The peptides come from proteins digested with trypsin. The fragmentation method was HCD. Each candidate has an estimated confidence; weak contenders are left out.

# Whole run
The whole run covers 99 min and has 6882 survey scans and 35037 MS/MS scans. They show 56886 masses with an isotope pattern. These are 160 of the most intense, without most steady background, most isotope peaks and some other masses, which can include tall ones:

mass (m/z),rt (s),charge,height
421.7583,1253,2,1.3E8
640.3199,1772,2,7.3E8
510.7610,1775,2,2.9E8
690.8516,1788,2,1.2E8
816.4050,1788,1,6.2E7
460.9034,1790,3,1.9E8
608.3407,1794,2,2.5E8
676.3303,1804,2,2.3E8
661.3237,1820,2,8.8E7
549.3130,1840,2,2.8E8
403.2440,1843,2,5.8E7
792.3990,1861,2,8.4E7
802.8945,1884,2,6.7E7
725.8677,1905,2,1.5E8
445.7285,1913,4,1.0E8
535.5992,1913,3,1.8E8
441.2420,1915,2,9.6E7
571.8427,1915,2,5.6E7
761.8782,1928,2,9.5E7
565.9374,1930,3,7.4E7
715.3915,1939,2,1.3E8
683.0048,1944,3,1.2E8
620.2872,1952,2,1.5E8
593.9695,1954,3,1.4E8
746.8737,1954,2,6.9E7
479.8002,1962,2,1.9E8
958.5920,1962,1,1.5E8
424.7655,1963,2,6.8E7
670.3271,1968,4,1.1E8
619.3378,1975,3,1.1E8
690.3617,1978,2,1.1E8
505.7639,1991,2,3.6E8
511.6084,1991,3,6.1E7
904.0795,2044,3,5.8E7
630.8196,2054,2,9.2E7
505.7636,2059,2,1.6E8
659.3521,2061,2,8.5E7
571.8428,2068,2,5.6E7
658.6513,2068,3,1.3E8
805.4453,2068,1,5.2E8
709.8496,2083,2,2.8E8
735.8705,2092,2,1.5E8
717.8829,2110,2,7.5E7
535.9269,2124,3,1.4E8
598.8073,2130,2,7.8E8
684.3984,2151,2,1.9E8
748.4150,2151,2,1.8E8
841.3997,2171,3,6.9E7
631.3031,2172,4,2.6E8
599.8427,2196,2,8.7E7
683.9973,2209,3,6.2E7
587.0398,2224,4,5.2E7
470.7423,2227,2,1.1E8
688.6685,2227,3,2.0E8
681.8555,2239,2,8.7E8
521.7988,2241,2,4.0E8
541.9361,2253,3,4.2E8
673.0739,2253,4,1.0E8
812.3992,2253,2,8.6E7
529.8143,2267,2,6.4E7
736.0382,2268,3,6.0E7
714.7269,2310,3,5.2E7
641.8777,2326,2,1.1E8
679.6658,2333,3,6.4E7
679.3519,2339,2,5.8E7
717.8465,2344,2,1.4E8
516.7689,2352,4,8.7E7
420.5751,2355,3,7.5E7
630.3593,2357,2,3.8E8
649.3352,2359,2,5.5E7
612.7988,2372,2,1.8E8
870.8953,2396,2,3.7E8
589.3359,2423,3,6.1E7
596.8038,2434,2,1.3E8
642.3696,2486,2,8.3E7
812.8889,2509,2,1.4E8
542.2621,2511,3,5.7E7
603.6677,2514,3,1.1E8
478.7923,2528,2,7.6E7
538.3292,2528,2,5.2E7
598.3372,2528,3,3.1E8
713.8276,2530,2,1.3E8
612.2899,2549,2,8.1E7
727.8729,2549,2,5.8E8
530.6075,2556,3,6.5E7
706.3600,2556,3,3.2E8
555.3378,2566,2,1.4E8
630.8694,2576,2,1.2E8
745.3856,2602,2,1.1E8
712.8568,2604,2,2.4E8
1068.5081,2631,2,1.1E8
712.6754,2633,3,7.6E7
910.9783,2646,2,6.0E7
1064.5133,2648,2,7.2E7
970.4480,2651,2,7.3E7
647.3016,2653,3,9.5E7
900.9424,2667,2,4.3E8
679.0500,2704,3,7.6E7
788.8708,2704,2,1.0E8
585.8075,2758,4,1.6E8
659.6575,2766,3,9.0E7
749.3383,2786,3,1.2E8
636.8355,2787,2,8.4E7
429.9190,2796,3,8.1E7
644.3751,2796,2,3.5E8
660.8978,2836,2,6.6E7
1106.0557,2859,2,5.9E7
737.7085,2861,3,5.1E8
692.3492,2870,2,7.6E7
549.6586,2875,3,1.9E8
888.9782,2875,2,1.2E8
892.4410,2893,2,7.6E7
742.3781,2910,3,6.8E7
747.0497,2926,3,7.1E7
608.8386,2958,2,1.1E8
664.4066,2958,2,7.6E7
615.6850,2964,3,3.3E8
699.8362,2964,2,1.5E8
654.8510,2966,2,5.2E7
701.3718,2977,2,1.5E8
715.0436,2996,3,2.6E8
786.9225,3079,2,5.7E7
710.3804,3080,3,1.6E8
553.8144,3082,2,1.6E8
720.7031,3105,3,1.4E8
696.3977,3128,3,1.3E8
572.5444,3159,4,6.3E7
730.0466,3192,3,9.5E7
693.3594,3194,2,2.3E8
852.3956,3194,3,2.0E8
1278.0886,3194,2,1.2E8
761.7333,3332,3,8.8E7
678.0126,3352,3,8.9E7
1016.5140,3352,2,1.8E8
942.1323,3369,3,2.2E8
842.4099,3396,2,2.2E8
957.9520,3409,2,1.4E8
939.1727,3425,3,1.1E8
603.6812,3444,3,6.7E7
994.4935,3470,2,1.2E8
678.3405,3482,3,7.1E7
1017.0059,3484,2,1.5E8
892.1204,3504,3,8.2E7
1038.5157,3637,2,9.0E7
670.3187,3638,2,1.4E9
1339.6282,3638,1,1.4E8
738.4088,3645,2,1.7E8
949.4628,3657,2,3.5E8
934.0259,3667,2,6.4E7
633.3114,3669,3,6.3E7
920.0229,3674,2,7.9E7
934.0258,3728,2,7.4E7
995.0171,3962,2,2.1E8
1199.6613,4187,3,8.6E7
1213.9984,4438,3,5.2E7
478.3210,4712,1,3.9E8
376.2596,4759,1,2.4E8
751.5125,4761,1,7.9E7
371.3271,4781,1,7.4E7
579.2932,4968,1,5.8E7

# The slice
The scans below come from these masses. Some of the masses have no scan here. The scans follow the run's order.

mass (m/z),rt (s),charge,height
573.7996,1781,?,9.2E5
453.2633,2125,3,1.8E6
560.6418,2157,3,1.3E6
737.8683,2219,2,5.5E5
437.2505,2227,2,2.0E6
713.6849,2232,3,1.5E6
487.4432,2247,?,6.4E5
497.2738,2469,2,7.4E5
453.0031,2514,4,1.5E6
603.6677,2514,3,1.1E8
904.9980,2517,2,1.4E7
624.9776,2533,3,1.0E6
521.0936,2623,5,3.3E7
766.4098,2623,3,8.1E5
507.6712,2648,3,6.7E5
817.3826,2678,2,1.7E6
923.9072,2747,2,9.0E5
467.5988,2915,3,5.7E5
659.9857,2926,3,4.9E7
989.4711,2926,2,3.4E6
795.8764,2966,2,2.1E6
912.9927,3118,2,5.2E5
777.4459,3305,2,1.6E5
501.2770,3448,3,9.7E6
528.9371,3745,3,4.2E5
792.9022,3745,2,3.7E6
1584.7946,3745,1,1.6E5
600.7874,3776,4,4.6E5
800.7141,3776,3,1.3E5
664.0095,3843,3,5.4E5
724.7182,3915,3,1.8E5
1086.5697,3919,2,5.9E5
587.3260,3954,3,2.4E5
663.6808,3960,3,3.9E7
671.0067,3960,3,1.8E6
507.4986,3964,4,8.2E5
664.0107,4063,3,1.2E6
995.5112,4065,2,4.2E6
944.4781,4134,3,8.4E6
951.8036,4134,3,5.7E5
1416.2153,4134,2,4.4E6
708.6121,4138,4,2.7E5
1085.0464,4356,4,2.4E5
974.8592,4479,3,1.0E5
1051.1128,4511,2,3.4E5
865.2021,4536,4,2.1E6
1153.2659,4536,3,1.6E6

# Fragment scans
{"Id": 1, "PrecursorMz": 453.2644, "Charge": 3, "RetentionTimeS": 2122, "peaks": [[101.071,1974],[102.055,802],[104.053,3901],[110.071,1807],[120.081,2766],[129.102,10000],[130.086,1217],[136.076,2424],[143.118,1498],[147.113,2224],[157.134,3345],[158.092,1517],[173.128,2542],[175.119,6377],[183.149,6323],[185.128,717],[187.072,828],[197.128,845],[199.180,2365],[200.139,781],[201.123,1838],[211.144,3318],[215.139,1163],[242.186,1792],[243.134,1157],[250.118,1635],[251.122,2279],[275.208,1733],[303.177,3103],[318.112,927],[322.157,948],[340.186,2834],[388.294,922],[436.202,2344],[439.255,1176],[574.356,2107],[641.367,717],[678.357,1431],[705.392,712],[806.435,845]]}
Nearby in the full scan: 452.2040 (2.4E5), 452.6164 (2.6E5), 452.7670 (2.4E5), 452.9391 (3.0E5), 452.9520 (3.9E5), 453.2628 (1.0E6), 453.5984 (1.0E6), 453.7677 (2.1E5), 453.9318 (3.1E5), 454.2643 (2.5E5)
Identified fragments: 147.113: y1 +K | 275.208: y2 +K | 388.294: y3 +L | 574.356: y5 +GE | 705.392: y6 +M | 211.144: b2 +LP | 129.102: y1-18 | 130.086: y1-17 | 183.149: a2 | 318.112: internal MGE | 340.186: internal PIE | 439.255: internal PIEV | 102.055: imm(E) | 104.053: imm(M)
Possible peptides:
1. LPIEVTMGELKK (55%)
2. VPIEITMGELKK (45%)
More than one sequence is compatible with the scan.

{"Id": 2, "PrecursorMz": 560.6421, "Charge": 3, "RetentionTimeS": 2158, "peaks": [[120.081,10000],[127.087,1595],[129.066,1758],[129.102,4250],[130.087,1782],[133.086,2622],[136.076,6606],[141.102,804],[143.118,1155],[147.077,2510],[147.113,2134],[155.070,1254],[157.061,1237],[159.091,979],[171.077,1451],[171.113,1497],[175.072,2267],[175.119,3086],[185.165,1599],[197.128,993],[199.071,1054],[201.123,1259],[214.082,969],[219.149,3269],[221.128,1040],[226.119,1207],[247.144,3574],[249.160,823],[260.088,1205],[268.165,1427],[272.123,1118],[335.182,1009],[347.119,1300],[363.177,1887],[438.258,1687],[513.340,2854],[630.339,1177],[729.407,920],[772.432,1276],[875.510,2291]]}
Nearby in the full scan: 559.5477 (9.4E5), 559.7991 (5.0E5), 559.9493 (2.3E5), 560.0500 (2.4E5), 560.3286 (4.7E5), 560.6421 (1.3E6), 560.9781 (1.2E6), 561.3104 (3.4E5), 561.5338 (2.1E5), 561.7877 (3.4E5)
Identified fragments: 147.113: y1 +K | 513.340: y5 | 875.510: y9 | 438.258: y9^2 | 175.072: b2 +SS | 347.119: b4 +GD | 129.102: y1-18 | 130.087: y1-17 | 157.061: b2-18 | 214.082: b3-18 | 147.077: a2 | 226.119: internal PAG | 260.088: internal SGD | 268.165: internal PVA | 272.123: internal GDV | 363.177: internal PAGH | 120.081: imm(F)
Possible peptides:
1. SSGDVFVIPAGHPVAVK (90%)

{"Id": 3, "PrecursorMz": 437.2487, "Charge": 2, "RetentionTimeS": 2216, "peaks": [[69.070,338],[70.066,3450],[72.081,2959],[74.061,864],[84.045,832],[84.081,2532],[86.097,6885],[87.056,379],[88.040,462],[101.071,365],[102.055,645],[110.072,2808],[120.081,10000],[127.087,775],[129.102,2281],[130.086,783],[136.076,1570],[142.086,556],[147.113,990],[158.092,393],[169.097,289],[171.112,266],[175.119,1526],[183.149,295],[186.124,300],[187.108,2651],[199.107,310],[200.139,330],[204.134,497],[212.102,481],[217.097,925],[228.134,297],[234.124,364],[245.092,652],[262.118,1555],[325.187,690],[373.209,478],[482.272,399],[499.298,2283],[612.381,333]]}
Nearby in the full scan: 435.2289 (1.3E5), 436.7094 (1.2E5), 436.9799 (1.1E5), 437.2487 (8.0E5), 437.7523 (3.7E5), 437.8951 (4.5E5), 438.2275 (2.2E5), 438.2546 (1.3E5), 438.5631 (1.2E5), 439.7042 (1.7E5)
Identified fragments: 175.119: y1 +R | 499.298: y4 +PNL | 612.381: y5 +I | 262.118: b2 +FN | 158.092: y1-17 | 482.272: y4-17 | 245.092: b2-17 | 234.124: a2 | 200.139: internal NI-28 | 212.102: internal PN | 228.134: internal NI | 325.187: internal NIP | 70.066: imm(P) | 86.097: imm(L/I) | 87.056: imm(N) | 120.081: imm(F)
Possible peptides:
1. FNIPNLR (40%)

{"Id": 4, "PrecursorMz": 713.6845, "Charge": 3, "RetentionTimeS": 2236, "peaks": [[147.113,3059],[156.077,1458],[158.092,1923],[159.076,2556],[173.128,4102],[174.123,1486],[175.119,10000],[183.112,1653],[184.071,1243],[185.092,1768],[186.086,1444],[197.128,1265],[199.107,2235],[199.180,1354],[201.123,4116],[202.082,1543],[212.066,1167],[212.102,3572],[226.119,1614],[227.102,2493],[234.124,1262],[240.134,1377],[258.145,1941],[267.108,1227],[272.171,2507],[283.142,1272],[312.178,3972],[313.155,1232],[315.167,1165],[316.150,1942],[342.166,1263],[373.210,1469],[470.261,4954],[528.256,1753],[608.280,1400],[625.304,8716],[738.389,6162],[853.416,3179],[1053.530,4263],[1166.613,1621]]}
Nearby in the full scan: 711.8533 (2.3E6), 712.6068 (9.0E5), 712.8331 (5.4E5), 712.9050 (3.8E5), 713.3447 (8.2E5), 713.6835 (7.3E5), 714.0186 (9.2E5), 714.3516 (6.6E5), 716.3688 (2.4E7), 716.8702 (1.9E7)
Identified fragments: 175.119: y1 +R | 528.256: y4 +SHE | 625.304: y5 +P | 313.155: y5^2 | 738.389: y6 +L | 853.416: y7 +D | 1053.530: y9 +SL | 1166.613: y10 +L | 159.076: b2 +AS | 158.092: y1-17 | 608.280: y5-17 | 212.102: b3-18 | 173.128: internal SL-28 | 183.112: internal SL-18 | 184.071: internal NS-18 | 185.092: internal PS | 186.086: internal AN | 201.123: internal SL | 202.082: internal NS | 267.108: internal HE | 315.167: internal NSL | 316.150: internal SLD
Possible peptides:
1. ASANNNSNSLLSLDLPSHER (90%)

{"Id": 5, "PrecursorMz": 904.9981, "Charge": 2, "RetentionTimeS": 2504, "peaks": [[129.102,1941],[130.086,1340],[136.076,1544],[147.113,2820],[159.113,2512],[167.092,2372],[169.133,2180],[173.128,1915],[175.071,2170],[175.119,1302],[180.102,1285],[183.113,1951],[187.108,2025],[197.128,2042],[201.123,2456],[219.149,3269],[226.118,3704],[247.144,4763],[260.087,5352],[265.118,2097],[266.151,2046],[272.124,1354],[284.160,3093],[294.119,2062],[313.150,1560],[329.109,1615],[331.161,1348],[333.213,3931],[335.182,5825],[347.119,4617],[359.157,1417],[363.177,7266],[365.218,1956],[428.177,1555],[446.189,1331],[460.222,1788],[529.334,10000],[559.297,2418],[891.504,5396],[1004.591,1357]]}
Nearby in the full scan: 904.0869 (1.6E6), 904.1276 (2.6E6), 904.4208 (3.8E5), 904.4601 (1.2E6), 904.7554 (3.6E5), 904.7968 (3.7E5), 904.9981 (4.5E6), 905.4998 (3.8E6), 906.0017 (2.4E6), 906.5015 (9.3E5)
Identified fragments: 147.113: y1 +K | 333.213: y3 +SV | 529.334: y5 +PV | 891.504: y9 | 1004.591: y10 +I | 201.123: b2 +LS | 129.102: y1-18 | 130.086: y1-17 | 183.113: b2-18 | 173.128: a2 | 226.118: internal PAG | 260.087: internal SGD | 266.151: internal PVS-18 | 272.124: internal GDV | 284.160: internal PVS | 347.119: internal SSGD | 359.157: internal SGDV | 363.177: internal PAGH | 559.297: internal PAGHPV
Possible peptides:
1. LSSGDVFVIPAGHPVSVK (90%)

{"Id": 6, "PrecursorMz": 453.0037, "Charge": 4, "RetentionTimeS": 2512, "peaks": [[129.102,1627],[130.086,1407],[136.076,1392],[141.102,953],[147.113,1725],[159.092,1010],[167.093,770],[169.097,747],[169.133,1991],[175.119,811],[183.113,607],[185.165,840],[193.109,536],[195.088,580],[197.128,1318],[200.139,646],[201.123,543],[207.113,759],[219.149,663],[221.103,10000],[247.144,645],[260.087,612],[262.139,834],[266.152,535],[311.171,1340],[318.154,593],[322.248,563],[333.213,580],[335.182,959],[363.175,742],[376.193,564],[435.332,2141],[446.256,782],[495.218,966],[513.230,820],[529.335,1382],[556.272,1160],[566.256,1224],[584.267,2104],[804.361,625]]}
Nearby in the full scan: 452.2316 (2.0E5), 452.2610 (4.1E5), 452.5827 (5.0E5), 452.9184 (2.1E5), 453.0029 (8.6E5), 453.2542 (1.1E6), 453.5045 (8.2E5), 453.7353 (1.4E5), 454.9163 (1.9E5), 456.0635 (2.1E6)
Same neutral mass as scan 5, in a different charge state and at about the same time. The peaks in common include scan 5's b2, y1, y3 and y5.
Identified fragments: 147.113: y1 +K | 333.213: y3 +SV | 529.335: y5 +PV | 446.256: y9^2 | 201.123: b2 +LS | 129.102: y1-18 | 130.086: y1-17 | 183.113: b2-18
Possible peptides:
1. LSSGDVFVIPAGHPVSVK (90%)

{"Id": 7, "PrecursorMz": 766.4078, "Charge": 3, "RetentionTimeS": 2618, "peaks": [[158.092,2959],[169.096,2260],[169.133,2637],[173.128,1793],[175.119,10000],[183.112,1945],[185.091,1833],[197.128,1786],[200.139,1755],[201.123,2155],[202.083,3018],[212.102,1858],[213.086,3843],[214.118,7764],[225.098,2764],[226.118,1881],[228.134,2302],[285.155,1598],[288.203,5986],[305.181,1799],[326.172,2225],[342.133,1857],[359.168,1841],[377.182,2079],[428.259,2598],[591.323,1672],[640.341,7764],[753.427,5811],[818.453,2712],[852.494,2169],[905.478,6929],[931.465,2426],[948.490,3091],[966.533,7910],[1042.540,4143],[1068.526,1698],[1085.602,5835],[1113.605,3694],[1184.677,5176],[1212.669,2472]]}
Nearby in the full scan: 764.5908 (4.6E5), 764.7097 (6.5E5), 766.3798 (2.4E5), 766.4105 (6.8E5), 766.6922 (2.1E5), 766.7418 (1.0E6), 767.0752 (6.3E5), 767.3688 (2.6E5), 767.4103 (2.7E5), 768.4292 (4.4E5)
Identified fragments: none
Possible peptides: not identified

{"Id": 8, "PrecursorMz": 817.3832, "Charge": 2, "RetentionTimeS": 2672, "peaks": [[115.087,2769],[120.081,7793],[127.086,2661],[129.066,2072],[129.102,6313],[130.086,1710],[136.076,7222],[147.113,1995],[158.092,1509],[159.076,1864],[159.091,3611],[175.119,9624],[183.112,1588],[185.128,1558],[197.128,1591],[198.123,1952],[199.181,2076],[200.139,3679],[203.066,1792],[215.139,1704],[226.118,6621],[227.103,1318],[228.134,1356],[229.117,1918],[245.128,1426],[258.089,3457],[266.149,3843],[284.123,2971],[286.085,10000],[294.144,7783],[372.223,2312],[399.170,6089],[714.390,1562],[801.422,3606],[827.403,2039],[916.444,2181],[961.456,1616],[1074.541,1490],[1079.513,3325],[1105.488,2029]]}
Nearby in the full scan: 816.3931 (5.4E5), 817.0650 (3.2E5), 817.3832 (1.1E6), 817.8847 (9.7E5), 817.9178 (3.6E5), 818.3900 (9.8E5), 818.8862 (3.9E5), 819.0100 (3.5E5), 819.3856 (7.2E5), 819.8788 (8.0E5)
Identified fragments: 175.119: y1 +R | 961.456: y7 | 1074.541: y8 +I | 203.066: b2 +DS | 158.092: y1-17 | 284.123: b3-18
Possible peptides:
1. DSVEEITE[Carbamidomethyl]EQLER (15%)
2. DSVEEITEE[Carbamidomethyl]QLER (15%)
3. DSVEEITEEQLE[Carbamidomethyl]R (10%)
These differ only in where the modification sits.

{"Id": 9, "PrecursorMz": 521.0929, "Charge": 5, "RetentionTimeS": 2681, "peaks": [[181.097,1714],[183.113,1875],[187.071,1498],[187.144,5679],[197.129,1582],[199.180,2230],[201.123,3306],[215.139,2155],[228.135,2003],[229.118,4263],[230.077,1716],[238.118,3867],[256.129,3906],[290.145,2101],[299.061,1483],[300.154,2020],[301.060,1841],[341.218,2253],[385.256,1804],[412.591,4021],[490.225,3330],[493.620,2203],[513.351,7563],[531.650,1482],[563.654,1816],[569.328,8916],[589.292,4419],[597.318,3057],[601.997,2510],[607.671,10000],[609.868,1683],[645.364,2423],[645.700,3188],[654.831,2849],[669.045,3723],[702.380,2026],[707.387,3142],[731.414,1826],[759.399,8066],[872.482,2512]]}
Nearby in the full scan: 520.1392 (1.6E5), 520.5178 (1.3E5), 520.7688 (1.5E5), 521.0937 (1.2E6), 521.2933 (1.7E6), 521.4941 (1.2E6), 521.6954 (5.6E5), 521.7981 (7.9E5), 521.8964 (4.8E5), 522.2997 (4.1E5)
Identified fragments: none
Possible peptides: unknown
Seems to contain ions of: GIIGLVAEDR, charge 2, m/z 521.80; its peaks: 290.145: y2 | 341.218: b4 | 490.225: y4 | 589.292: y5 | 702.380: y6 | 759.399: y7 | 872.482: y8

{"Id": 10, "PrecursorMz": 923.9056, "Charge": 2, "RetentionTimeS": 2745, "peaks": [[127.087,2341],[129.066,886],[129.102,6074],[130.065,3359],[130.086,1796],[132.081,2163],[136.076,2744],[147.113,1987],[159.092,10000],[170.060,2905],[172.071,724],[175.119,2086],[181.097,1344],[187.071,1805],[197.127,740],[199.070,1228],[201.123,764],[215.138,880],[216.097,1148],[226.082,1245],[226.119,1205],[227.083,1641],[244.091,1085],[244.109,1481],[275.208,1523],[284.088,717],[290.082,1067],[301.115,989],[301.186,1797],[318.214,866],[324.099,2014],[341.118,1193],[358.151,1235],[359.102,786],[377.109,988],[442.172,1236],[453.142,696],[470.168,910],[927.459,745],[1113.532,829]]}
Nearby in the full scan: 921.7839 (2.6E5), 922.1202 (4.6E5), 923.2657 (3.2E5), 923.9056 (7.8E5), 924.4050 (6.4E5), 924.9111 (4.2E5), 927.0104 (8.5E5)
Identified fragments: none
Possible peptides: no reliable match

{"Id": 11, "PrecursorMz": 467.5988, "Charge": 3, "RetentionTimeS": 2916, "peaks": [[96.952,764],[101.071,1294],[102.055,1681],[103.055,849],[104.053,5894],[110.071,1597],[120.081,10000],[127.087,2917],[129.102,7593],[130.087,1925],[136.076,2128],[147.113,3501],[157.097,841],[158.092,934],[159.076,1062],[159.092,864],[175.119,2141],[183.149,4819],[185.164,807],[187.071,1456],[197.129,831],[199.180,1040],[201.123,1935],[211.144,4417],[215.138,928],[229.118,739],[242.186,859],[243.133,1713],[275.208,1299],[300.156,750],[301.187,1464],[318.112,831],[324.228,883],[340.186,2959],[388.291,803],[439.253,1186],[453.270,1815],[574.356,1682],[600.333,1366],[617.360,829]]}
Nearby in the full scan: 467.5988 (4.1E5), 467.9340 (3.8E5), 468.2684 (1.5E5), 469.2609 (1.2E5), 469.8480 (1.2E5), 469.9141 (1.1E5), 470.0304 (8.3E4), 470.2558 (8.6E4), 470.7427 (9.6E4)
Identified fragments: none
Possible peptides: no reliable match

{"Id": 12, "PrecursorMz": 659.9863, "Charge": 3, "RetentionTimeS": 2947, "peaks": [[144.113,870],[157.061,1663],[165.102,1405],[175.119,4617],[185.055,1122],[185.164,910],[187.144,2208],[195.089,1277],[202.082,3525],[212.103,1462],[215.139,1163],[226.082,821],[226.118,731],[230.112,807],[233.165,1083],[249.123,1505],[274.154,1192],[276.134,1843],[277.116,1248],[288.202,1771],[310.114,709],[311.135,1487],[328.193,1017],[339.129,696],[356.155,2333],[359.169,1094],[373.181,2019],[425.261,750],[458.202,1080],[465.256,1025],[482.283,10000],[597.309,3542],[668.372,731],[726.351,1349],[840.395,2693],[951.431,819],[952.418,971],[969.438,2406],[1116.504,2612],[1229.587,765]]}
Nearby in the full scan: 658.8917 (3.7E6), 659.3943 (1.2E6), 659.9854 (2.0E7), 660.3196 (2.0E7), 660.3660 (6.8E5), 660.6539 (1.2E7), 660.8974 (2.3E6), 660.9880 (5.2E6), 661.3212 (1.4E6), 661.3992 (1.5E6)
Identified fragments: 175.119: y1 +R | 288.202: y2 +I | 425.261: y3 +H | 482.283: y4 +G | 202.082: b2 +SN | 465.256: y4-17 | 951.431: y8-17 | 185.055: b2-17 | 359.169: b6-17^2
Possible peptides:
1. SNRFQTLYENENGHIR (90%)

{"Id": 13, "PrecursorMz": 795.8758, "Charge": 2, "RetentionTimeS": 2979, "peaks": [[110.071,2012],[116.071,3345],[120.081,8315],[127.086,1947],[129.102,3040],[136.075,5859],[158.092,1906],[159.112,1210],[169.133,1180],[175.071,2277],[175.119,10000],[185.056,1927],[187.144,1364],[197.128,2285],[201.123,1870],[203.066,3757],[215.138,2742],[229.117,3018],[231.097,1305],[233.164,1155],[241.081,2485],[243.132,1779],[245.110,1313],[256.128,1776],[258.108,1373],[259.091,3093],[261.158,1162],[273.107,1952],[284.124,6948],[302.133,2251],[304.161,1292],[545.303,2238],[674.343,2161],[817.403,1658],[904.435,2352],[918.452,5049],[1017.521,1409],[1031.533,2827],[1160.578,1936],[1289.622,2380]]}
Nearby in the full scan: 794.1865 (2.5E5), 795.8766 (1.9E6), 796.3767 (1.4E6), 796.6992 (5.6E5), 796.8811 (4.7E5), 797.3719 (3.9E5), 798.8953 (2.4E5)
Identified fragments: 175.119: y1 +R | 304.161: y2 +E | 545.303: y4 +QL | 674.343: y5 +E | 817.403: y6 +E[Methyl] | 918.452: y7 +T | 1031.533: y8 +I | 1160.578: y9 +E | 1289.622: y10 +E | 203.066: b2 +DS | 302.133: b3 +V | 158.092: y1-17 | 185.056: b2-18 | 284.124: b3-18 | 175.071: a2 | 187.144: internal IT-28 | 197.128: internal IT-18 | 201.123: internal VE-28 | 215.138: internal IT | 229.117: internal VE | 231.097: internal EE-28 | 241.081: internal EE-18 | 243.132: internal EI | 258.108: internal EQ | 259.091: internal EE | 273.107: internal E[Methyl]E
Possible peptides:
1. DSVEEITE[Methyl]EQLER (85%)

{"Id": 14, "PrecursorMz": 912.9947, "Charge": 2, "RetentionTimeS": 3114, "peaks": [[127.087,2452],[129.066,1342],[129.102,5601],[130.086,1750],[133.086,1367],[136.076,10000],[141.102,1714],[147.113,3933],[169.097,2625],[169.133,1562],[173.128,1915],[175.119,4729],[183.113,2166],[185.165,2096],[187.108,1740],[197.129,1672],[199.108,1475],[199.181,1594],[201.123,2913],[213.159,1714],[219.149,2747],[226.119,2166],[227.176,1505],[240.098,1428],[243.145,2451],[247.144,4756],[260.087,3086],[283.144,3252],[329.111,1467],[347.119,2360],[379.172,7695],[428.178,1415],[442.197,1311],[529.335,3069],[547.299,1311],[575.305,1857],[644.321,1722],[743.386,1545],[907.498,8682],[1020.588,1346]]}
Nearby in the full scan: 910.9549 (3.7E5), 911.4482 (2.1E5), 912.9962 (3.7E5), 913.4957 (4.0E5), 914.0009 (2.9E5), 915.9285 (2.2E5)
Identified fragments: 147.113: y1 +K | 529.335: y5 | 907.498: y9 | 1020.588: y10 +I | 201.123: b2 +LS | 129.102: y1-18 | 130.086: y1-17 | 183.113: b2-18 | 442.197: b5-18 | 173.128: a2 | 226.119: internal PAG | 260.087: internal SGD | 347.119: internal SSGD | 379.172: internal PAGH[Oxidation]
Possible peptides:
1. LSSGDVFVIPAGH[Oxidation]PVSVK (25%)
2. LSSGDVFVIP[Oxidation]AGHPVSVK (10%)
These differ only in where the modification sits.

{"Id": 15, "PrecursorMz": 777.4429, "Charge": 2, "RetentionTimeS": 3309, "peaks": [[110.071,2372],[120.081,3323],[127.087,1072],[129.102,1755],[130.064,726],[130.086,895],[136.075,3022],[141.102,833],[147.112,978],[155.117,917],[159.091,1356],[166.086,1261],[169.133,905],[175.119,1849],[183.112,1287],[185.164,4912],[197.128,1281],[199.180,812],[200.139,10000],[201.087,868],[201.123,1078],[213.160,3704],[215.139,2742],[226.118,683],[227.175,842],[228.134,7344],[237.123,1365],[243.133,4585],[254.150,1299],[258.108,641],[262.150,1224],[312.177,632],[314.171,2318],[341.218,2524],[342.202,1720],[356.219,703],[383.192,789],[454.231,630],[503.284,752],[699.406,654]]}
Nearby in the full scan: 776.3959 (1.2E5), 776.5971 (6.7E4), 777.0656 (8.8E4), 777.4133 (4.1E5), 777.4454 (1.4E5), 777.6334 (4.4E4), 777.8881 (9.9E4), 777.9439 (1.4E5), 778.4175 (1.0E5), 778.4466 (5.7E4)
Identified fragments: 147.112: y1 +K | 503.284: y5 | 699.406: y7 +PV | 213.160: b2 +VI | 342.202: b3 +E | 129.102: y1-18 | 130.086: y1-17 | 185.164: a2
Possible peptides:
1. VIEILADTPVGEAVK (90%)

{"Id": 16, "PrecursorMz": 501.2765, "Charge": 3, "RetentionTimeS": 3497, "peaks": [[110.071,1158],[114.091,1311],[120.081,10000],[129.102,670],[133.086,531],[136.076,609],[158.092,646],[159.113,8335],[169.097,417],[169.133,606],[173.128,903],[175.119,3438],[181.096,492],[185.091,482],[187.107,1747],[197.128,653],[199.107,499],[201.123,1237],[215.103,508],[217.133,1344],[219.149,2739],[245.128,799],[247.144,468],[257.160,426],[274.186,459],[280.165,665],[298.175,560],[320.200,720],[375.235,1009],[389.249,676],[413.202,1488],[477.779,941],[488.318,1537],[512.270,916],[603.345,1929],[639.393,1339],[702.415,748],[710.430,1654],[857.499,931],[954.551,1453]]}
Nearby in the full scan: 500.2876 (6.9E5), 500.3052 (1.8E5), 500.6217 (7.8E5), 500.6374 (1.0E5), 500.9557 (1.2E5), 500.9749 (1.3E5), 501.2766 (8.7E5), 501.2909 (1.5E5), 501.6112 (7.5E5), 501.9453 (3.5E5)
Identified fragments: 175.119: y1 +R | 389.249: y3 +TL | 639.393: y5 +HI | 320.200: y5^2 | 710.430: y6 +A | 857.499: y7 +F | 954.551: y8 +P | 477.779: y8^2 | 187.107: b2 +SV | 158.092: y1-17 | 169.097: b2-18 | 159.113: a2 | 215.103: internal VD | 217.133: internal PF-28 | 219.149: internal VF-28 | 245.128: internal PF | 247.144: internal VF | 110.071: imm(H) | 120.081: imm(F)
Possible peptides:
1. SVFVDPFAHITLR (99%)
Further peaks fit a co-eluting peptide: VPTVDVSVVDLTVR, charge 3, m/z 500.29; its peaks: 197.128: b2 | 274.186: y2 | 298.175: b3 | 375.235: y3 | 488.318: y4 | 512.270: b5 | 603.345: y5 | 702.415: y6

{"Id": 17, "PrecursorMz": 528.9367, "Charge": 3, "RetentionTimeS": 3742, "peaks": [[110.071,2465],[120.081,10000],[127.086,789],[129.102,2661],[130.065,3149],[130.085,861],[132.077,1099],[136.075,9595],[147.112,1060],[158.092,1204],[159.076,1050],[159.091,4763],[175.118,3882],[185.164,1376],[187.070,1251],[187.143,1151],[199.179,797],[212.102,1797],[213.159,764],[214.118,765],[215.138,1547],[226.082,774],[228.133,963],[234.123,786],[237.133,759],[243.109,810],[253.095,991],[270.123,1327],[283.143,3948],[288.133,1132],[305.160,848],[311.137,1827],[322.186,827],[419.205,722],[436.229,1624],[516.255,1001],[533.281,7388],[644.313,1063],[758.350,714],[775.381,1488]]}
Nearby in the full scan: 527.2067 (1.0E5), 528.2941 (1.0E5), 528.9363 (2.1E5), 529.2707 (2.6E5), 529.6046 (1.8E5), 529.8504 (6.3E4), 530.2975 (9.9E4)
Identified fragments: 175.118: y1 +R | 322.186: y2 +F | 436.229: y3 +N | 533.281: y4 +P | 775.381: y6 +NQ | 311.137: b2 +YF | 158.092: y1-17 | 305.160: y2-17 | 419.205: y3-17 | 516.255: y4-17 | 644.313: y5-17 | 758.350: y6-17 | 283.143: a2 | 185.164: internal LV-28 | 187.143: internal TL-28 | 212.102: internal PN | 213.159: internal LV | 214.118: internal VN | 215.138: internal TL | 243.109: internal NQ | 270.123: internal WT-18 | 288.133: internal WT | 120.081: imm(F) | 136.075: imm(Y) | 159.091: imm(W)
Possible peptides:
1. YFWTLVNQPNFR (99%)

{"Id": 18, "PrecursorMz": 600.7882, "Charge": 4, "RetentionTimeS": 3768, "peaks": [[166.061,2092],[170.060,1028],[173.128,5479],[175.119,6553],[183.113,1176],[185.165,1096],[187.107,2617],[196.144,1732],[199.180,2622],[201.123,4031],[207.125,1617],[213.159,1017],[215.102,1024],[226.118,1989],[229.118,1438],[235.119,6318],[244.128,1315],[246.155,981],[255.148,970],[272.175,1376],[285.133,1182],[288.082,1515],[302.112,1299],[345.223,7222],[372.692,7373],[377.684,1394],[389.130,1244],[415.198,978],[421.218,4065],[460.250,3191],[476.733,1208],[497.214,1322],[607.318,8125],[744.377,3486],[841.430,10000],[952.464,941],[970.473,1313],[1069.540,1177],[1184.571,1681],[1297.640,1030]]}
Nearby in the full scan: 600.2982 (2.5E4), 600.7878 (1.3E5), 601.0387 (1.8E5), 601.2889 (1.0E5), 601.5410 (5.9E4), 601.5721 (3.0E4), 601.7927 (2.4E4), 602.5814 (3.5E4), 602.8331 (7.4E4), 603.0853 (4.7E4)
Identified fragments: 175.119: y1 +R | 246.155: y2 +A | 345.223: y3 +V | 460.250: y4 +D | 607.318: y5 +F | 744.377: y6 +H | 372.692: y6^2 | 841.430: y7 +P | 421.218: y7^2 | 970.473: y8 +E | 1069.540: y9 +V | 1184.571: y10 +D | 1297.640: y11 +L | 201.123: b2 +VT | 952.464: y8-18 | 476.733: y8-18^2 | 183.113: b2-18 | 173.128: a2 | 187.107: internal DV-28 | 207.125: internal PH-28 | 215.102: internal DV | 229.118: internal LD | 235.119: internal PH | 244.128: internal DK | 285.133: internal HF | 288.082: internal GDD | 302.112: internal DW | 389.130: internal TGDD | 415.198: internal WLD | 497.214: internal PHFD
Possible peptides:
1. VTGDDWDKWLDVEPHFDVAR (99%)

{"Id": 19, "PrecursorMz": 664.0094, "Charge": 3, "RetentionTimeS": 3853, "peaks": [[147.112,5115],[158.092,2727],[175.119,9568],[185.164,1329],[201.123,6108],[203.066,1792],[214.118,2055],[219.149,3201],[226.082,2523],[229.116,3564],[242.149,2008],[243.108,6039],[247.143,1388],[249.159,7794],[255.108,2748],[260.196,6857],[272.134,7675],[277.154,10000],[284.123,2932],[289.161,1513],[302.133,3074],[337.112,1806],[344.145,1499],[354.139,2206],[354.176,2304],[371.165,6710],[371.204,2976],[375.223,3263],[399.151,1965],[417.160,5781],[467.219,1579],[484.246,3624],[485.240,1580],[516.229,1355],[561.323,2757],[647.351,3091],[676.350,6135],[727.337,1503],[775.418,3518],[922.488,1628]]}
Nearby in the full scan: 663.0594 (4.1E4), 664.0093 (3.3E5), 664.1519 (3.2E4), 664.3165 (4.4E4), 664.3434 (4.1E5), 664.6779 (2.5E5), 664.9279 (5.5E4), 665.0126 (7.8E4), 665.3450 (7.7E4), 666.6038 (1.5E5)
Identified fragments: 147.112: y1 +K | 260.196: y2 +L | 375.223: y3 +D | 561.323: y5 +SV | 676.350: y6 +N[Deamidated] | 775.418: y7 +V | 922.488: y8 +F | 243.108: b2 +NQ | 371.165: b3 +Q | 484.246: b4 +L | 727.337: b6 +QD | 226.082: b2-17 | 354.139: b3-17 | 467.219: b4-17 | 284.123: internal VN[Deamidated]S-18 | 302.133: internal VN[Deamidated]S | 344.145: internal DLD | 417.160: internal N[Deamidated]SVD
Possible peptides:
1. NQQLQDLDLFVN[Deamidated]SVDLK (50%)
2. NQQLQDLDIFVN[Deamidated]SVDIK (50%)
These differ only by I and L, which have the same mass.

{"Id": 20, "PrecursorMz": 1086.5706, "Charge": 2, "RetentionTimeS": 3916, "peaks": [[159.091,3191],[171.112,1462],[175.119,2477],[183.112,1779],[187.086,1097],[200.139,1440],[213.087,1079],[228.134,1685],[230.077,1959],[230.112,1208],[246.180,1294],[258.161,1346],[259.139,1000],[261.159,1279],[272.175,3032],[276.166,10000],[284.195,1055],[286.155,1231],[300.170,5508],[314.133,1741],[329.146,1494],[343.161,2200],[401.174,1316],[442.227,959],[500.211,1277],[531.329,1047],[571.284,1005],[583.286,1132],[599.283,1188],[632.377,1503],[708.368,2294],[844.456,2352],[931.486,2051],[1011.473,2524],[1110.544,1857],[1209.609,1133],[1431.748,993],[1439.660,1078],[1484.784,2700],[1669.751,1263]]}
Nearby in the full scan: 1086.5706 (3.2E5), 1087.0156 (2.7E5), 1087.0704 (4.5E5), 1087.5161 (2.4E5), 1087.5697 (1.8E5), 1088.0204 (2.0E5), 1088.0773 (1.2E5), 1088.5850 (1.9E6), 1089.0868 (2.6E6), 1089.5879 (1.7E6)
Identified fragments: 246.180: y2 +VK | 531.329: y4 +WV | 632.377: y5 +T | 844.456: y7 +PD | 931.486: y8 +S | 1431.748: y13 | 300.170: b2 +IW | 272.175: a2 | 314.133: internal PDT | 329.146: internal VDN | 343.161: internal DNI | 442.227: internal VDNI | 500.211: internal PDTW | 599.283: internal PDTWV | 159.091: imm(W)
Possible peptides:
1. IWVDNISATQISPDTWVVK (90%)
Further peaks fit a co-eluting peptide: GILGYTEDDVVSTDFIGDTR, charge 2, m/z 1087.01; its peaks: 171.112: b2 | 175.119: y1 | 276.166: y2 | 284.195: b3 | 708.368: y6 | 1011.473: y9 | 1110.544: y10 | 1209.609: y11 | 1439.660: y13 | 1669.751: y15

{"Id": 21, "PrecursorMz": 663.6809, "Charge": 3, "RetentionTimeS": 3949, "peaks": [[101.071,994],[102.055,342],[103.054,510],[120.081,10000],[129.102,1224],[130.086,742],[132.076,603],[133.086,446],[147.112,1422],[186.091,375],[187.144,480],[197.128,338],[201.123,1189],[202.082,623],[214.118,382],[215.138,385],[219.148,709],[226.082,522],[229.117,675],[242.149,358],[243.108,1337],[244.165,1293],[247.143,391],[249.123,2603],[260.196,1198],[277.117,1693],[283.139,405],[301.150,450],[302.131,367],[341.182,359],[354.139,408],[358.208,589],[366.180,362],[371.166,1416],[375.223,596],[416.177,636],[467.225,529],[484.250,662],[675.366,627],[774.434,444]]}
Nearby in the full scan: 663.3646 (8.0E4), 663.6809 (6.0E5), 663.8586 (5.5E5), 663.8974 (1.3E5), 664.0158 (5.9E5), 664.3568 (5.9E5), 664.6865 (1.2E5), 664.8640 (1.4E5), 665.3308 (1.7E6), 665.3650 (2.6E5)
Identified fragments: 147.112: y1 +K | 260.196: y2 +I | 375.223: y3 +D | 675.366: y6 +NSV | 774.434: y7 +V | 243.108: b2 +NQ | 371.166: b3 +Q | 484.250: b4 +L | 129.102: y1-18 | 130.086: y1-17 | 226.082: b2-17 | 354.139: b3-17 | 467.225: b4-17 | 201.123: internal DL-28 | 202.082: internal NS | 214.118: internal VN | 219.148: internal FV-28 | 229.117: internal DL | 242.149: internal QL | 247.143: internal FV | 283.139: internal VNS-18 | 301.150: internal VNS | 416.177: internal NSVD | 101.071: imm(Q) | 120.081: imm(F)
Possible peptides:
1. NQQLQDLDIFVNSVDIK (80%)
2. NQQLQDLDLFVNSVDLK (20%)
These differ only by I and L, which have the same mass.

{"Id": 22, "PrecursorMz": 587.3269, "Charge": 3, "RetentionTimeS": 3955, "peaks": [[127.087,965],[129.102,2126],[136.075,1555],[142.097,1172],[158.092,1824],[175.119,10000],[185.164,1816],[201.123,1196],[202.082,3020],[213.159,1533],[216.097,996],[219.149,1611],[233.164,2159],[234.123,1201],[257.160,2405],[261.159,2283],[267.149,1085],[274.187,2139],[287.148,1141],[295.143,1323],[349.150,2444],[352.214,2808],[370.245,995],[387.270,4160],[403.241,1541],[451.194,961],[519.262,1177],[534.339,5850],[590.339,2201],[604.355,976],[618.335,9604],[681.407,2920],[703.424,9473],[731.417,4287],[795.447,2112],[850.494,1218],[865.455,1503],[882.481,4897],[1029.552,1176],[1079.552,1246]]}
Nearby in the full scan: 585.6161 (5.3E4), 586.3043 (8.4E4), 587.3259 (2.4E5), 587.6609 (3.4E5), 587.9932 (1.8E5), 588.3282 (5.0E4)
Identified fragments: 175.119: y1 +R | 274.187: y2 +V | 387.270: y3 +L | 534.339: y4 +F | 681.407: y5 +F | 795.447: y6 +N | 882.481: y7 +S | 1029.552: y8 +F | 403.241: b3 +VFR | 618.335: b5 +TN | 731.417: b6 +I | 1079.552: b9 +FSN | 158.092: y1-17 | 257.160: y2-17 | 370.245: y3-17 | 865.455: y7-17 | 219.149: a2 | 590.339: a5 | 703.424: a6 | 185.164: internal LV-28 | 202.082: internal SN | 213.159: internal LV | 216.097: internal TN | 233.164: internal IF-28 | 261.159: internal IF | 267.149: internal FF-28 | 295.143: internal FF | 349.150: internal FSN
Possible peptides:
1. VFRTNIFSNFFLVR (99%)

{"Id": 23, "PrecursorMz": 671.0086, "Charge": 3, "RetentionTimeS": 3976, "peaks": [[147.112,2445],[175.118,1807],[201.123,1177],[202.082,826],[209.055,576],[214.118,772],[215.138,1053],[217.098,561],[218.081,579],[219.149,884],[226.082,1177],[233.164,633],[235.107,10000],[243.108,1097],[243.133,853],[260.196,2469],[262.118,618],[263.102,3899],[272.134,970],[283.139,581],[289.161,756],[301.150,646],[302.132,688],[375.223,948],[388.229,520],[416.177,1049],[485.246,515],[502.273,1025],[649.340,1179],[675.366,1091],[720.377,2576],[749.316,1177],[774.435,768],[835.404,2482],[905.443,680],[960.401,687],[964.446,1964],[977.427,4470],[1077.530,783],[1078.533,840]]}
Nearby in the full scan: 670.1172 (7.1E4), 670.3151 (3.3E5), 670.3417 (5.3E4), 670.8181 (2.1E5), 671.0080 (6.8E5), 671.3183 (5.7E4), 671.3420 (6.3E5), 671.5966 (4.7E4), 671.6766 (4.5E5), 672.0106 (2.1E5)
Identified fragments: 147.112: y1 +K | 260.196: y2 +L | 375.223: y3 +D | 675.366: y6 +NSV | 774.435: y7 +V | 243.108: b2 +NQ | 977.427: b8 | 226.082: b2-17 | 960.401: b8-17 | 283.139: internal VNS-18 | 301.150: internal VNS | 302.132: internal SVD | 416.177: internal NSVD
Possible peptides:
1. NQQLQDLDLFVNSVDLK + a sodium ion in place of a proton (+21.982 Da) (site open) (20%)
2. NQQLQDLDIFVNSVDIK with a sodium ion in place of a proton (+21.982 Da); the site is not settled (20%)
These differ only by I and L, which have the same mass.

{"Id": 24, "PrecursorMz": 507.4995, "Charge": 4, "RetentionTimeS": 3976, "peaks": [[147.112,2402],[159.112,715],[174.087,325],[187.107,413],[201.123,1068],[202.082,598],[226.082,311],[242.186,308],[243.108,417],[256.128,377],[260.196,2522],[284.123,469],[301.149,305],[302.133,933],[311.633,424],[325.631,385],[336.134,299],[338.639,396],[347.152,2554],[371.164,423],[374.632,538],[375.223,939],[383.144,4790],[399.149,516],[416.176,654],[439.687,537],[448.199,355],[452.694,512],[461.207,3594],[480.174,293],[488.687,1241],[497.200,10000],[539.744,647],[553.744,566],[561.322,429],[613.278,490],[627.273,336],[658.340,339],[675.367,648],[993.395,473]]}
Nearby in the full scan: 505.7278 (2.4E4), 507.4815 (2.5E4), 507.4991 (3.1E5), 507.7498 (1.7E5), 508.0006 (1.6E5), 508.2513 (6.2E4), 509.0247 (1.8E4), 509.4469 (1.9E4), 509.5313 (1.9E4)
Identified fragments: 147.112: y1 +K | 260.196: y2 +L | 375.223: y3 +D | 561.322: y5 +SV | 675.367: y6 +N | 243.108: b2 +NQ | 371.164: b3 +Q | 993.395: b8 | 242.186: y2-18 | 658.340: y6-17 | 226.082: b2-17 | 284.123: internal SVD-18 | 301.149: internal VNS | 302.133: internal SVD | 416.176: internal NSVD
Possible peptides:
1. NQQLQDLDLFVNSVDLK with a calcium ion in place of two protons (+37.947 Da); the site is not settled (45%)
2. NQQLQDLDIFVNSVDIK with a calcium ion in place of two protons (+37.947 Da); the site is not settled (45%)
These differ only by I and L, which have the same mass.

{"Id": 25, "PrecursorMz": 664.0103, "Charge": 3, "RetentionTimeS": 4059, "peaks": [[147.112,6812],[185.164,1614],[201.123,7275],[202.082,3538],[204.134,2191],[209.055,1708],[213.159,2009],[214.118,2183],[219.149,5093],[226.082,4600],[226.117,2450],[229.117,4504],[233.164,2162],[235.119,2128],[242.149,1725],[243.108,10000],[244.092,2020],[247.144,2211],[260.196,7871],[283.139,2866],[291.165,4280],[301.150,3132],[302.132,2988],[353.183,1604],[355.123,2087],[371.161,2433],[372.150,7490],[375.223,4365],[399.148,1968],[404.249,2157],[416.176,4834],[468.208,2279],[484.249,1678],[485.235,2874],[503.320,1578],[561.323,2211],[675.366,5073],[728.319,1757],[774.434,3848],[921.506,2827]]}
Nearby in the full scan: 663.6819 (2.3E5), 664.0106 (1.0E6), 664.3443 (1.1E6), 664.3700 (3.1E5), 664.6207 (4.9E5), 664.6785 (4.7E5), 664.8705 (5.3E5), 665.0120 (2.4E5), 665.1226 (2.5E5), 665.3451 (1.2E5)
Identified fragments: 147.112: y1 +K | 260.196: y2 +L | 375.223: y3 +D | 561.323: y5 +SV | 675.366: y6 +N | 774.434: y7 +V | 921.506: y8 +F | 243.108: b2 +NQ | 372.150: b3 +Q[Deamidated] | 485.235: b4 +L | 728.319: b6 +QD | 226.082: b2-17 | 355.123: b3-17 | 468.208: b4-17 | 201.123: internal DL-28 | 202.082: internal NS | 214.118: internal VN | 219.149: internal FV-28 | 229.117: internal DL | 242.149: internal LQ | 244.092: internal QD | 247.144: internal FV | 283.139: internal VNS-18 | 301.150: internal VNS | 302.132: internal SVD | 416.176: internal NSVD
Possible peptides:
1. NQQ[Deamidated]LQDLDLFVNSVDLK (85%)
2. N[Deamidated]QQLQDLDLFVNSVDLK (5%)
3. NQ[Deamidated]QLQDLDLFVNSVDLK (5%)
These differ only in where the modification sits.

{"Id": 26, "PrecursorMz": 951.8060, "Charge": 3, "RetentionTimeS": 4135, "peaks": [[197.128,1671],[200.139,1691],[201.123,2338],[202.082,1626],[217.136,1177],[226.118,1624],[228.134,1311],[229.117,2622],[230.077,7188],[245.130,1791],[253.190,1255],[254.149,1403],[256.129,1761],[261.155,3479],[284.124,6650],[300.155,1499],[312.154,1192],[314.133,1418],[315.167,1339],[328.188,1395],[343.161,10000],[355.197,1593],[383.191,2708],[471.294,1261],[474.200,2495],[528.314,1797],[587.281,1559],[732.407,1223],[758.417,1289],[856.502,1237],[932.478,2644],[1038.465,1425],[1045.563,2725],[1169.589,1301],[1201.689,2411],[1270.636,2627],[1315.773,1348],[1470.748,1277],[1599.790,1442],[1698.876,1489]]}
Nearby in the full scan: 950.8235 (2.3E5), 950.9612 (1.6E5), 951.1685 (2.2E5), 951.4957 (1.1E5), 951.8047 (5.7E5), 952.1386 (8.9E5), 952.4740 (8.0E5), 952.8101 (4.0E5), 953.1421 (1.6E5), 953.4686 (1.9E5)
Identified fragments: none
Possible peptides: unknown

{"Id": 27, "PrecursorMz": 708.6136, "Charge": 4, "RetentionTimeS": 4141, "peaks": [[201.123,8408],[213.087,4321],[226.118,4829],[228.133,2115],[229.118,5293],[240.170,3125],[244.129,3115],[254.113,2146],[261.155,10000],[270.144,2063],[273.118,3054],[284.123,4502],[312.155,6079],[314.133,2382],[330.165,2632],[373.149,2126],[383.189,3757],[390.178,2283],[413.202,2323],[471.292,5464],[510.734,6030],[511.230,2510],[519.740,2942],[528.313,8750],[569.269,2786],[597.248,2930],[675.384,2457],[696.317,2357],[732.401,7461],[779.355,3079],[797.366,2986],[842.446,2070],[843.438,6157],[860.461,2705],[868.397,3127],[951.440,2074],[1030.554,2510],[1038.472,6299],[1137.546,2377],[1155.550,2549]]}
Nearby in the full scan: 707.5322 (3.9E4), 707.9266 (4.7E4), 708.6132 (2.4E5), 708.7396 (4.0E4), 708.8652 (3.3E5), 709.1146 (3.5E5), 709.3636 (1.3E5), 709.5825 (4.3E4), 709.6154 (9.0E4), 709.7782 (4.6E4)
Identified fragments: 261.155: y2 +NK | 471.292: y4 +PI | 528.313: y5 +G | 675.384: y6 +F | 732.401: y7 +G | 860.461: y8 +Q | 383.189: b4 | 696.317: b7 +PTD | 797.366: b8 +T | 868.397: b9 +A | 1155.550: b12 +TSV | 244.129: y2-17 | 843.438: y8-17 | 779.355: b8-18 | 951.440: b10-18 | 1038.472: b11-18 | 1137.546: b12-18 | 201.123: internal TV | 228.133: internal VQ | 229.118: internal VE | 284.123: internal PGE | 312.155: internal VET-18 | 314.133: internal PTD | 330.165: internal VET | 390.178: internal QGFG | 597.248: internal PGEPTD
Possible peptides:
1. VPGEPTDTATSVVETVTSTVQGFGPINK (90%)

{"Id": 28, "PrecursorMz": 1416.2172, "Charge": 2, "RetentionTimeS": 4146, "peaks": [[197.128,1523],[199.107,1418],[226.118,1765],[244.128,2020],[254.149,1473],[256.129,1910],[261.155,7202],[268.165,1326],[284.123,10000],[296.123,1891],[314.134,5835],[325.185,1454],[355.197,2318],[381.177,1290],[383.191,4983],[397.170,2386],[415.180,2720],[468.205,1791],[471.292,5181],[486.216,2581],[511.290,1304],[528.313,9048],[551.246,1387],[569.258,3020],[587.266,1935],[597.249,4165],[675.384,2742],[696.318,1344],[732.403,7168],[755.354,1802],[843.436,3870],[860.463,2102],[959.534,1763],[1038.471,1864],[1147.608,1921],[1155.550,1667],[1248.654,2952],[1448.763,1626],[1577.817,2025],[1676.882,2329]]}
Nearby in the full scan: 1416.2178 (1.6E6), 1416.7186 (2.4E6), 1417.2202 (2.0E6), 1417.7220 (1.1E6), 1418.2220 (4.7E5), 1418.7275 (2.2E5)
The same neutral mass as scan 27, in a different charge state and at about the same time. The peaks in common include scan 27's b7, b12, y2, y4, y5, y6, y7 and y8.
Identified fragments: 261.155: y2 +NK | 471.292: y4 +PI | 528.313: y5 +G | 675.384: y6 +F | 732.403: y7 +G | 860.463: y8 +Q | 959.534: y9 +V | 1147.608: y11 +ST | 1248.654: y12 +T | 1448.763: y14 +TV | 1577.817: y15 +E | 1676.882: y16 +V | 197.128: b2 +VP | 254.149: b3 +G | 383.191: b4 +E | 696.318: b7 +PTD | 1155.550: b12 | 244.128: y2-17 | 511.290: y5-17 | 843.436: y8-17 | 1038.471: b11-18 | 355.197: a4 | 199.107: internal PT | 268.165: internal GPI | 284.123: internal PGE | 296.123: internal PTD-18 | 314.134: internal PTD | 325.185: internal PIN | 381.177: internal PGEP | 415.180: internal PTDT | 486.216: internal PTDTA | 587.266: internal PTDTAT | 597.249: internal PGEPTD
Possible peptides:
1. VPGEPTDTATSVVETVTSTVQGFGPINK (99%)

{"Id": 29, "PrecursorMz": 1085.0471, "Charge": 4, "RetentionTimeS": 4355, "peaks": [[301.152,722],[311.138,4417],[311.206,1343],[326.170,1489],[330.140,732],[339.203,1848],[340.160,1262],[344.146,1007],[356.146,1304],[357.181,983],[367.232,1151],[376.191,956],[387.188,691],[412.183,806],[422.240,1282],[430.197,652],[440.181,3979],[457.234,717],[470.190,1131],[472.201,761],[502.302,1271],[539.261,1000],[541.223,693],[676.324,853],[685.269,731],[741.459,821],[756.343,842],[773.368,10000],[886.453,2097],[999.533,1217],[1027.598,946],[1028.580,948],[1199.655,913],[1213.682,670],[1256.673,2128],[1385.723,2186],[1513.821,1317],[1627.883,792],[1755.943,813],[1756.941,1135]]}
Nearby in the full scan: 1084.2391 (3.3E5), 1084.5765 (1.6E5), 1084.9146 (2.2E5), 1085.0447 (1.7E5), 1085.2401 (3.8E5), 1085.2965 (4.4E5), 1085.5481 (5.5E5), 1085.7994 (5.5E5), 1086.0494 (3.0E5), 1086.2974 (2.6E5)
Identified fragments: 376.191: y3 +NSR | 539.261: y4 +Y | 676.324: y5 +H | 773.368: y6 +P | 387.188: y6^2 | 886.453: y7 +L | 999.533: y8 +L | 1199.655: y10 +SL | 1256.673: y11 +G | 1385.723: y12 +E | 1513.821: y13 +K | 1755.943: y15 +EI | 311.138: b2 +FY | 440.181: b3 +E | 756.343: y6-17 | 412.183: a3 | 301.152: internal VNS | 330.140: internal NSQ | 344.146: internal DLD | 356.146: internal PEE | 470.190: internal PEEN | 472.201: internal QDLD | 1756.941: y15 iso1
Possible peptides:
1. FYEITPEENSQLQDLDIFVNSVEIKEGSLLLPHYNSR (90%)

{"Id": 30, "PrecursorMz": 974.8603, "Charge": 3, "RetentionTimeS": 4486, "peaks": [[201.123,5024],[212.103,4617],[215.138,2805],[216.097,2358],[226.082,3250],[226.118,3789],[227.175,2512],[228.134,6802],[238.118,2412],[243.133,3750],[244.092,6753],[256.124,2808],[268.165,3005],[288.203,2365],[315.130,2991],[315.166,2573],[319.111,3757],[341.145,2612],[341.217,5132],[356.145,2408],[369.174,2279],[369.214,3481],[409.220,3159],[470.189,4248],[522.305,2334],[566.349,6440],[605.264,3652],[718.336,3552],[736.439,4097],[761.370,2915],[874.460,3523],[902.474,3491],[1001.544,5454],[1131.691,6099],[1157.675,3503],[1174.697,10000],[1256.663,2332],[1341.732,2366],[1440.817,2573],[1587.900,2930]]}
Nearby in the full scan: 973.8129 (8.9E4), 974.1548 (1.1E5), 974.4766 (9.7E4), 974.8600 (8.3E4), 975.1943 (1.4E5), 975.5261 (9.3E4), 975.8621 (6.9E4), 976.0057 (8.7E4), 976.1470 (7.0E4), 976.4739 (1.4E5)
Identified fragments: none
Possible peptides: none found

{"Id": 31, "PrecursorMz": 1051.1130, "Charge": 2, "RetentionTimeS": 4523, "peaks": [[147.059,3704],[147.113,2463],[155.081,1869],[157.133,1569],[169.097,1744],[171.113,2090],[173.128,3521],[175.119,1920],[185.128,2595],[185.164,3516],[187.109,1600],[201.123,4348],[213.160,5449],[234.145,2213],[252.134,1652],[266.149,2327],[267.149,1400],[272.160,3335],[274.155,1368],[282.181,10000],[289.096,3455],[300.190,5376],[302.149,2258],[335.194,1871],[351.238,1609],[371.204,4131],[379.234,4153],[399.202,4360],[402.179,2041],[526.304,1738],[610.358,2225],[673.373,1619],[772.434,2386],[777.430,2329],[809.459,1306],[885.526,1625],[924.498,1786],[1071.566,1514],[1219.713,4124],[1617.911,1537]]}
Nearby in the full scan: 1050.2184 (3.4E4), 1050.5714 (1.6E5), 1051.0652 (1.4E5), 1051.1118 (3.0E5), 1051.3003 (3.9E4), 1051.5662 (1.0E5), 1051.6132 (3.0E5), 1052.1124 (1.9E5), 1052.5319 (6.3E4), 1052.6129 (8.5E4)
Identified fragments: 147.113: y1 +K | 234.145: y2 +S | 335.194: y3 +T | 1219.713: y11 | 610.358: y11^2 | 1617.911: y15 | 809.459: y15^2 | 213.160: b2 +IV | 300.190: b3 +S | 282.181: b3-18 | 185.164: a2 | 252.134: internal PPG | 266.149: internal APP | 272.160: internal SIA | 302.149: internal PGF | 379.234: internal IAPP | 399.202: internal PPGF | 526.304: internal PPAIF | 673.373: internal PPAIFF
Possible peptides:
1. IVSIAPPGFPPAIFFVLTSK (90%)

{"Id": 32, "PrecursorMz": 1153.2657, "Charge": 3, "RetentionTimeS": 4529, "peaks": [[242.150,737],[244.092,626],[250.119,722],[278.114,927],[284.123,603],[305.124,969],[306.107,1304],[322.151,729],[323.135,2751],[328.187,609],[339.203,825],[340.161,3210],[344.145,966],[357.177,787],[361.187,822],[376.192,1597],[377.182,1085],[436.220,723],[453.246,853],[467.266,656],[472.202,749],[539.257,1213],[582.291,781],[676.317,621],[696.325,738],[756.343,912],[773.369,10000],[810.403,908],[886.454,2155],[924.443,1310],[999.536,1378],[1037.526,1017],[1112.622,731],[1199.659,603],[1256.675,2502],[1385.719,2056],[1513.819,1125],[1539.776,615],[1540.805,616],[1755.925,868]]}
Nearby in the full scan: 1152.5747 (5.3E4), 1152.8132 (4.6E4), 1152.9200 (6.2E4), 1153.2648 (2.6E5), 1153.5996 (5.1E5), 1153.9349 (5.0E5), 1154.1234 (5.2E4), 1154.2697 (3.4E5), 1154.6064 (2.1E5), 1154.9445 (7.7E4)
Against scan 29, the neutral mass is about 879.38 Da lighter. Shared peaks include scan 29's y6, y7, y8, y10, y11, y12, y13 and y15.
Identified fragments: 376.192: y3 +NSR | 539.257: y4 +Y | 676.317: y5 +H | 773.369: y6 +P | 886.454: y7 +L | 999.536: y8 +L | 1112.622: y9 +L | 1199.659: y10 +S | 1256.675: y11 +G | 1385.719: y12 +E | 1513.819: y13 +K | 1755.925: y15 +EI | 244.092: b2 +EN | 756.343: y6-17 | 242.150: internal QL | 250.119: internal YN-28 | 278.114: internal YN | 344.145: internal DLD | 357.177: internal LQD | 361.187: internal FVN | 472.202: internal QDLD
Possible peptides:
1. ENSQLQDLDIFVNSVEIKEGSLLLPHYNSR (90%)

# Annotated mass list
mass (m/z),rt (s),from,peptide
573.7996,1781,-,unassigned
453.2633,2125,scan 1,LPIEVTMGELKK (uncertain)
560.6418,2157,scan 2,SSGDVFVIPAGHPVAVK
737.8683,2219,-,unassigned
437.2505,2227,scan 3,FNIPNLR (only a guess)
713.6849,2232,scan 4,ASANNNSNSLLSLDLPSHER
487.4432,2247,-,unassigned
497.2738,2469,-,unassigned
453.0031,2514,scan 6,LSSGDVFVIPAGHPVSVK
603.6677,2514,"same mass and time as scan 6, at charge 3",LSSGDVFVIPAGHPVSVK
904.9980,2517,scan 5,LSSGDVFVIPAGHPVSVK
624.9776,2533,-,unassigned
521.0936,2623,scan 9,unassigned
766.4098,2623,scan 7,unassigned
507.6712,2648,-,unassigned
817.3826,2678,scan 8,DSVEEITE[Carbamidomethyl]EQLER (only a guess)
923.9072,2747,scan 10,unassigned
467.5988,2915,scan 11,unassigned
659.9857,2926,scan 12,SNRFQTLYENENGHIR
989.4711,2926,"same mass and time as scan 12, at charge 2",SNRFQTLYENENGHIR
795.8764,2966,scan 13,DSVEEITE[Methyl]EQLER
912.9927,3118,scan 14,LSSGDVFVIPAGH[Oxidation]PVSVK (only a guess)
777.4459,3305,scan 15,VIEILADTPVGEAVK
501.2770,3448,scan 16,SVFVDPFAHITLR
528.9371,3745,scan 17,YFWTLVNQPNFR
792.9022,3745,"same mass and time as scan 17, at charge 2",YFWTLVNQPNFR
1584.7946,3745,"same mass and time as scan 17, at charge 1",YFWTLVNQPNFR
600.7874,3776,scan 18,VTGDDWDKWLDVEPHFDVAR
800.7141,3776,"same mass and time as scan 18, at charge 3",VTGDDWDKWLDVEPHFDVAR
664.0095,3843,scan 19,NQQLQDLDLFVN[Deamidated]SVDLK (I or L uncertain)
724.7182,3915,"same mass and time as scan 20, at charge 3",IWVDNISATQISPDTWVVK
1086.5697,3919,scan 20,IWVDNISATQISPDTWVVK
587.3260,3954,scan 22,VFRTNIFSNFFLVR
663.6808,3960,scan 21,NQQLQDLDIFVNSVDIK (I or L uncertain)
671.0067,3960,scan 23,"NQQLQDLDLFVNSVDLK plus a sodium ion in place of a proton (+21.982 Da), site not determined (only a guess)"
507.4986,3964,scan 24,NQQLQDLDLFVNSVDLK with a calcium ion in place of two protons (+37.947 Da) (unlocalised) (I or L uncertain)
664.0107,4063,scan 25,NQQ[Deamidated]LQDLDLFVNSVDLK (site uncertain)
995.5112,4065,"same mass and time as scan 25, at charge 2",NQQ[Deamidated]LQDLDLFVNSVDLK (site uncertain)
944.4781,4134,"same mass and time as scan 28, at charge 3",VPGEPTDTATSVVETVTSTVQGFGPINK
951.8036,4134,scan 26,unassigned
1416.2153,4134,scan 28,VPGEPTDTATSVVETVTSTVQGFGPINK
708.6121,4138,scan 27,VPGEPTDTATSVVETVTSTVQGFGPINK
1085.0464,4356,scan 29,FYEITPEENSQLQDLDIFVNSVEIKEGSLLLPHYNSR
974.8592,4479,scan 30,unassigned
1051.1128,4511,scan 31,IVSIAPPGFPPAIFFVLTSK
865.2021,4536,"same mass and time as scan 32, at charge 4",ENSQLQDLDIFVNSVEIKEGSLLLPHYNSR
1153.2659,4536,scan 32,ENSQLQDLDIFVNSVEIKEGSLLLPHYNSR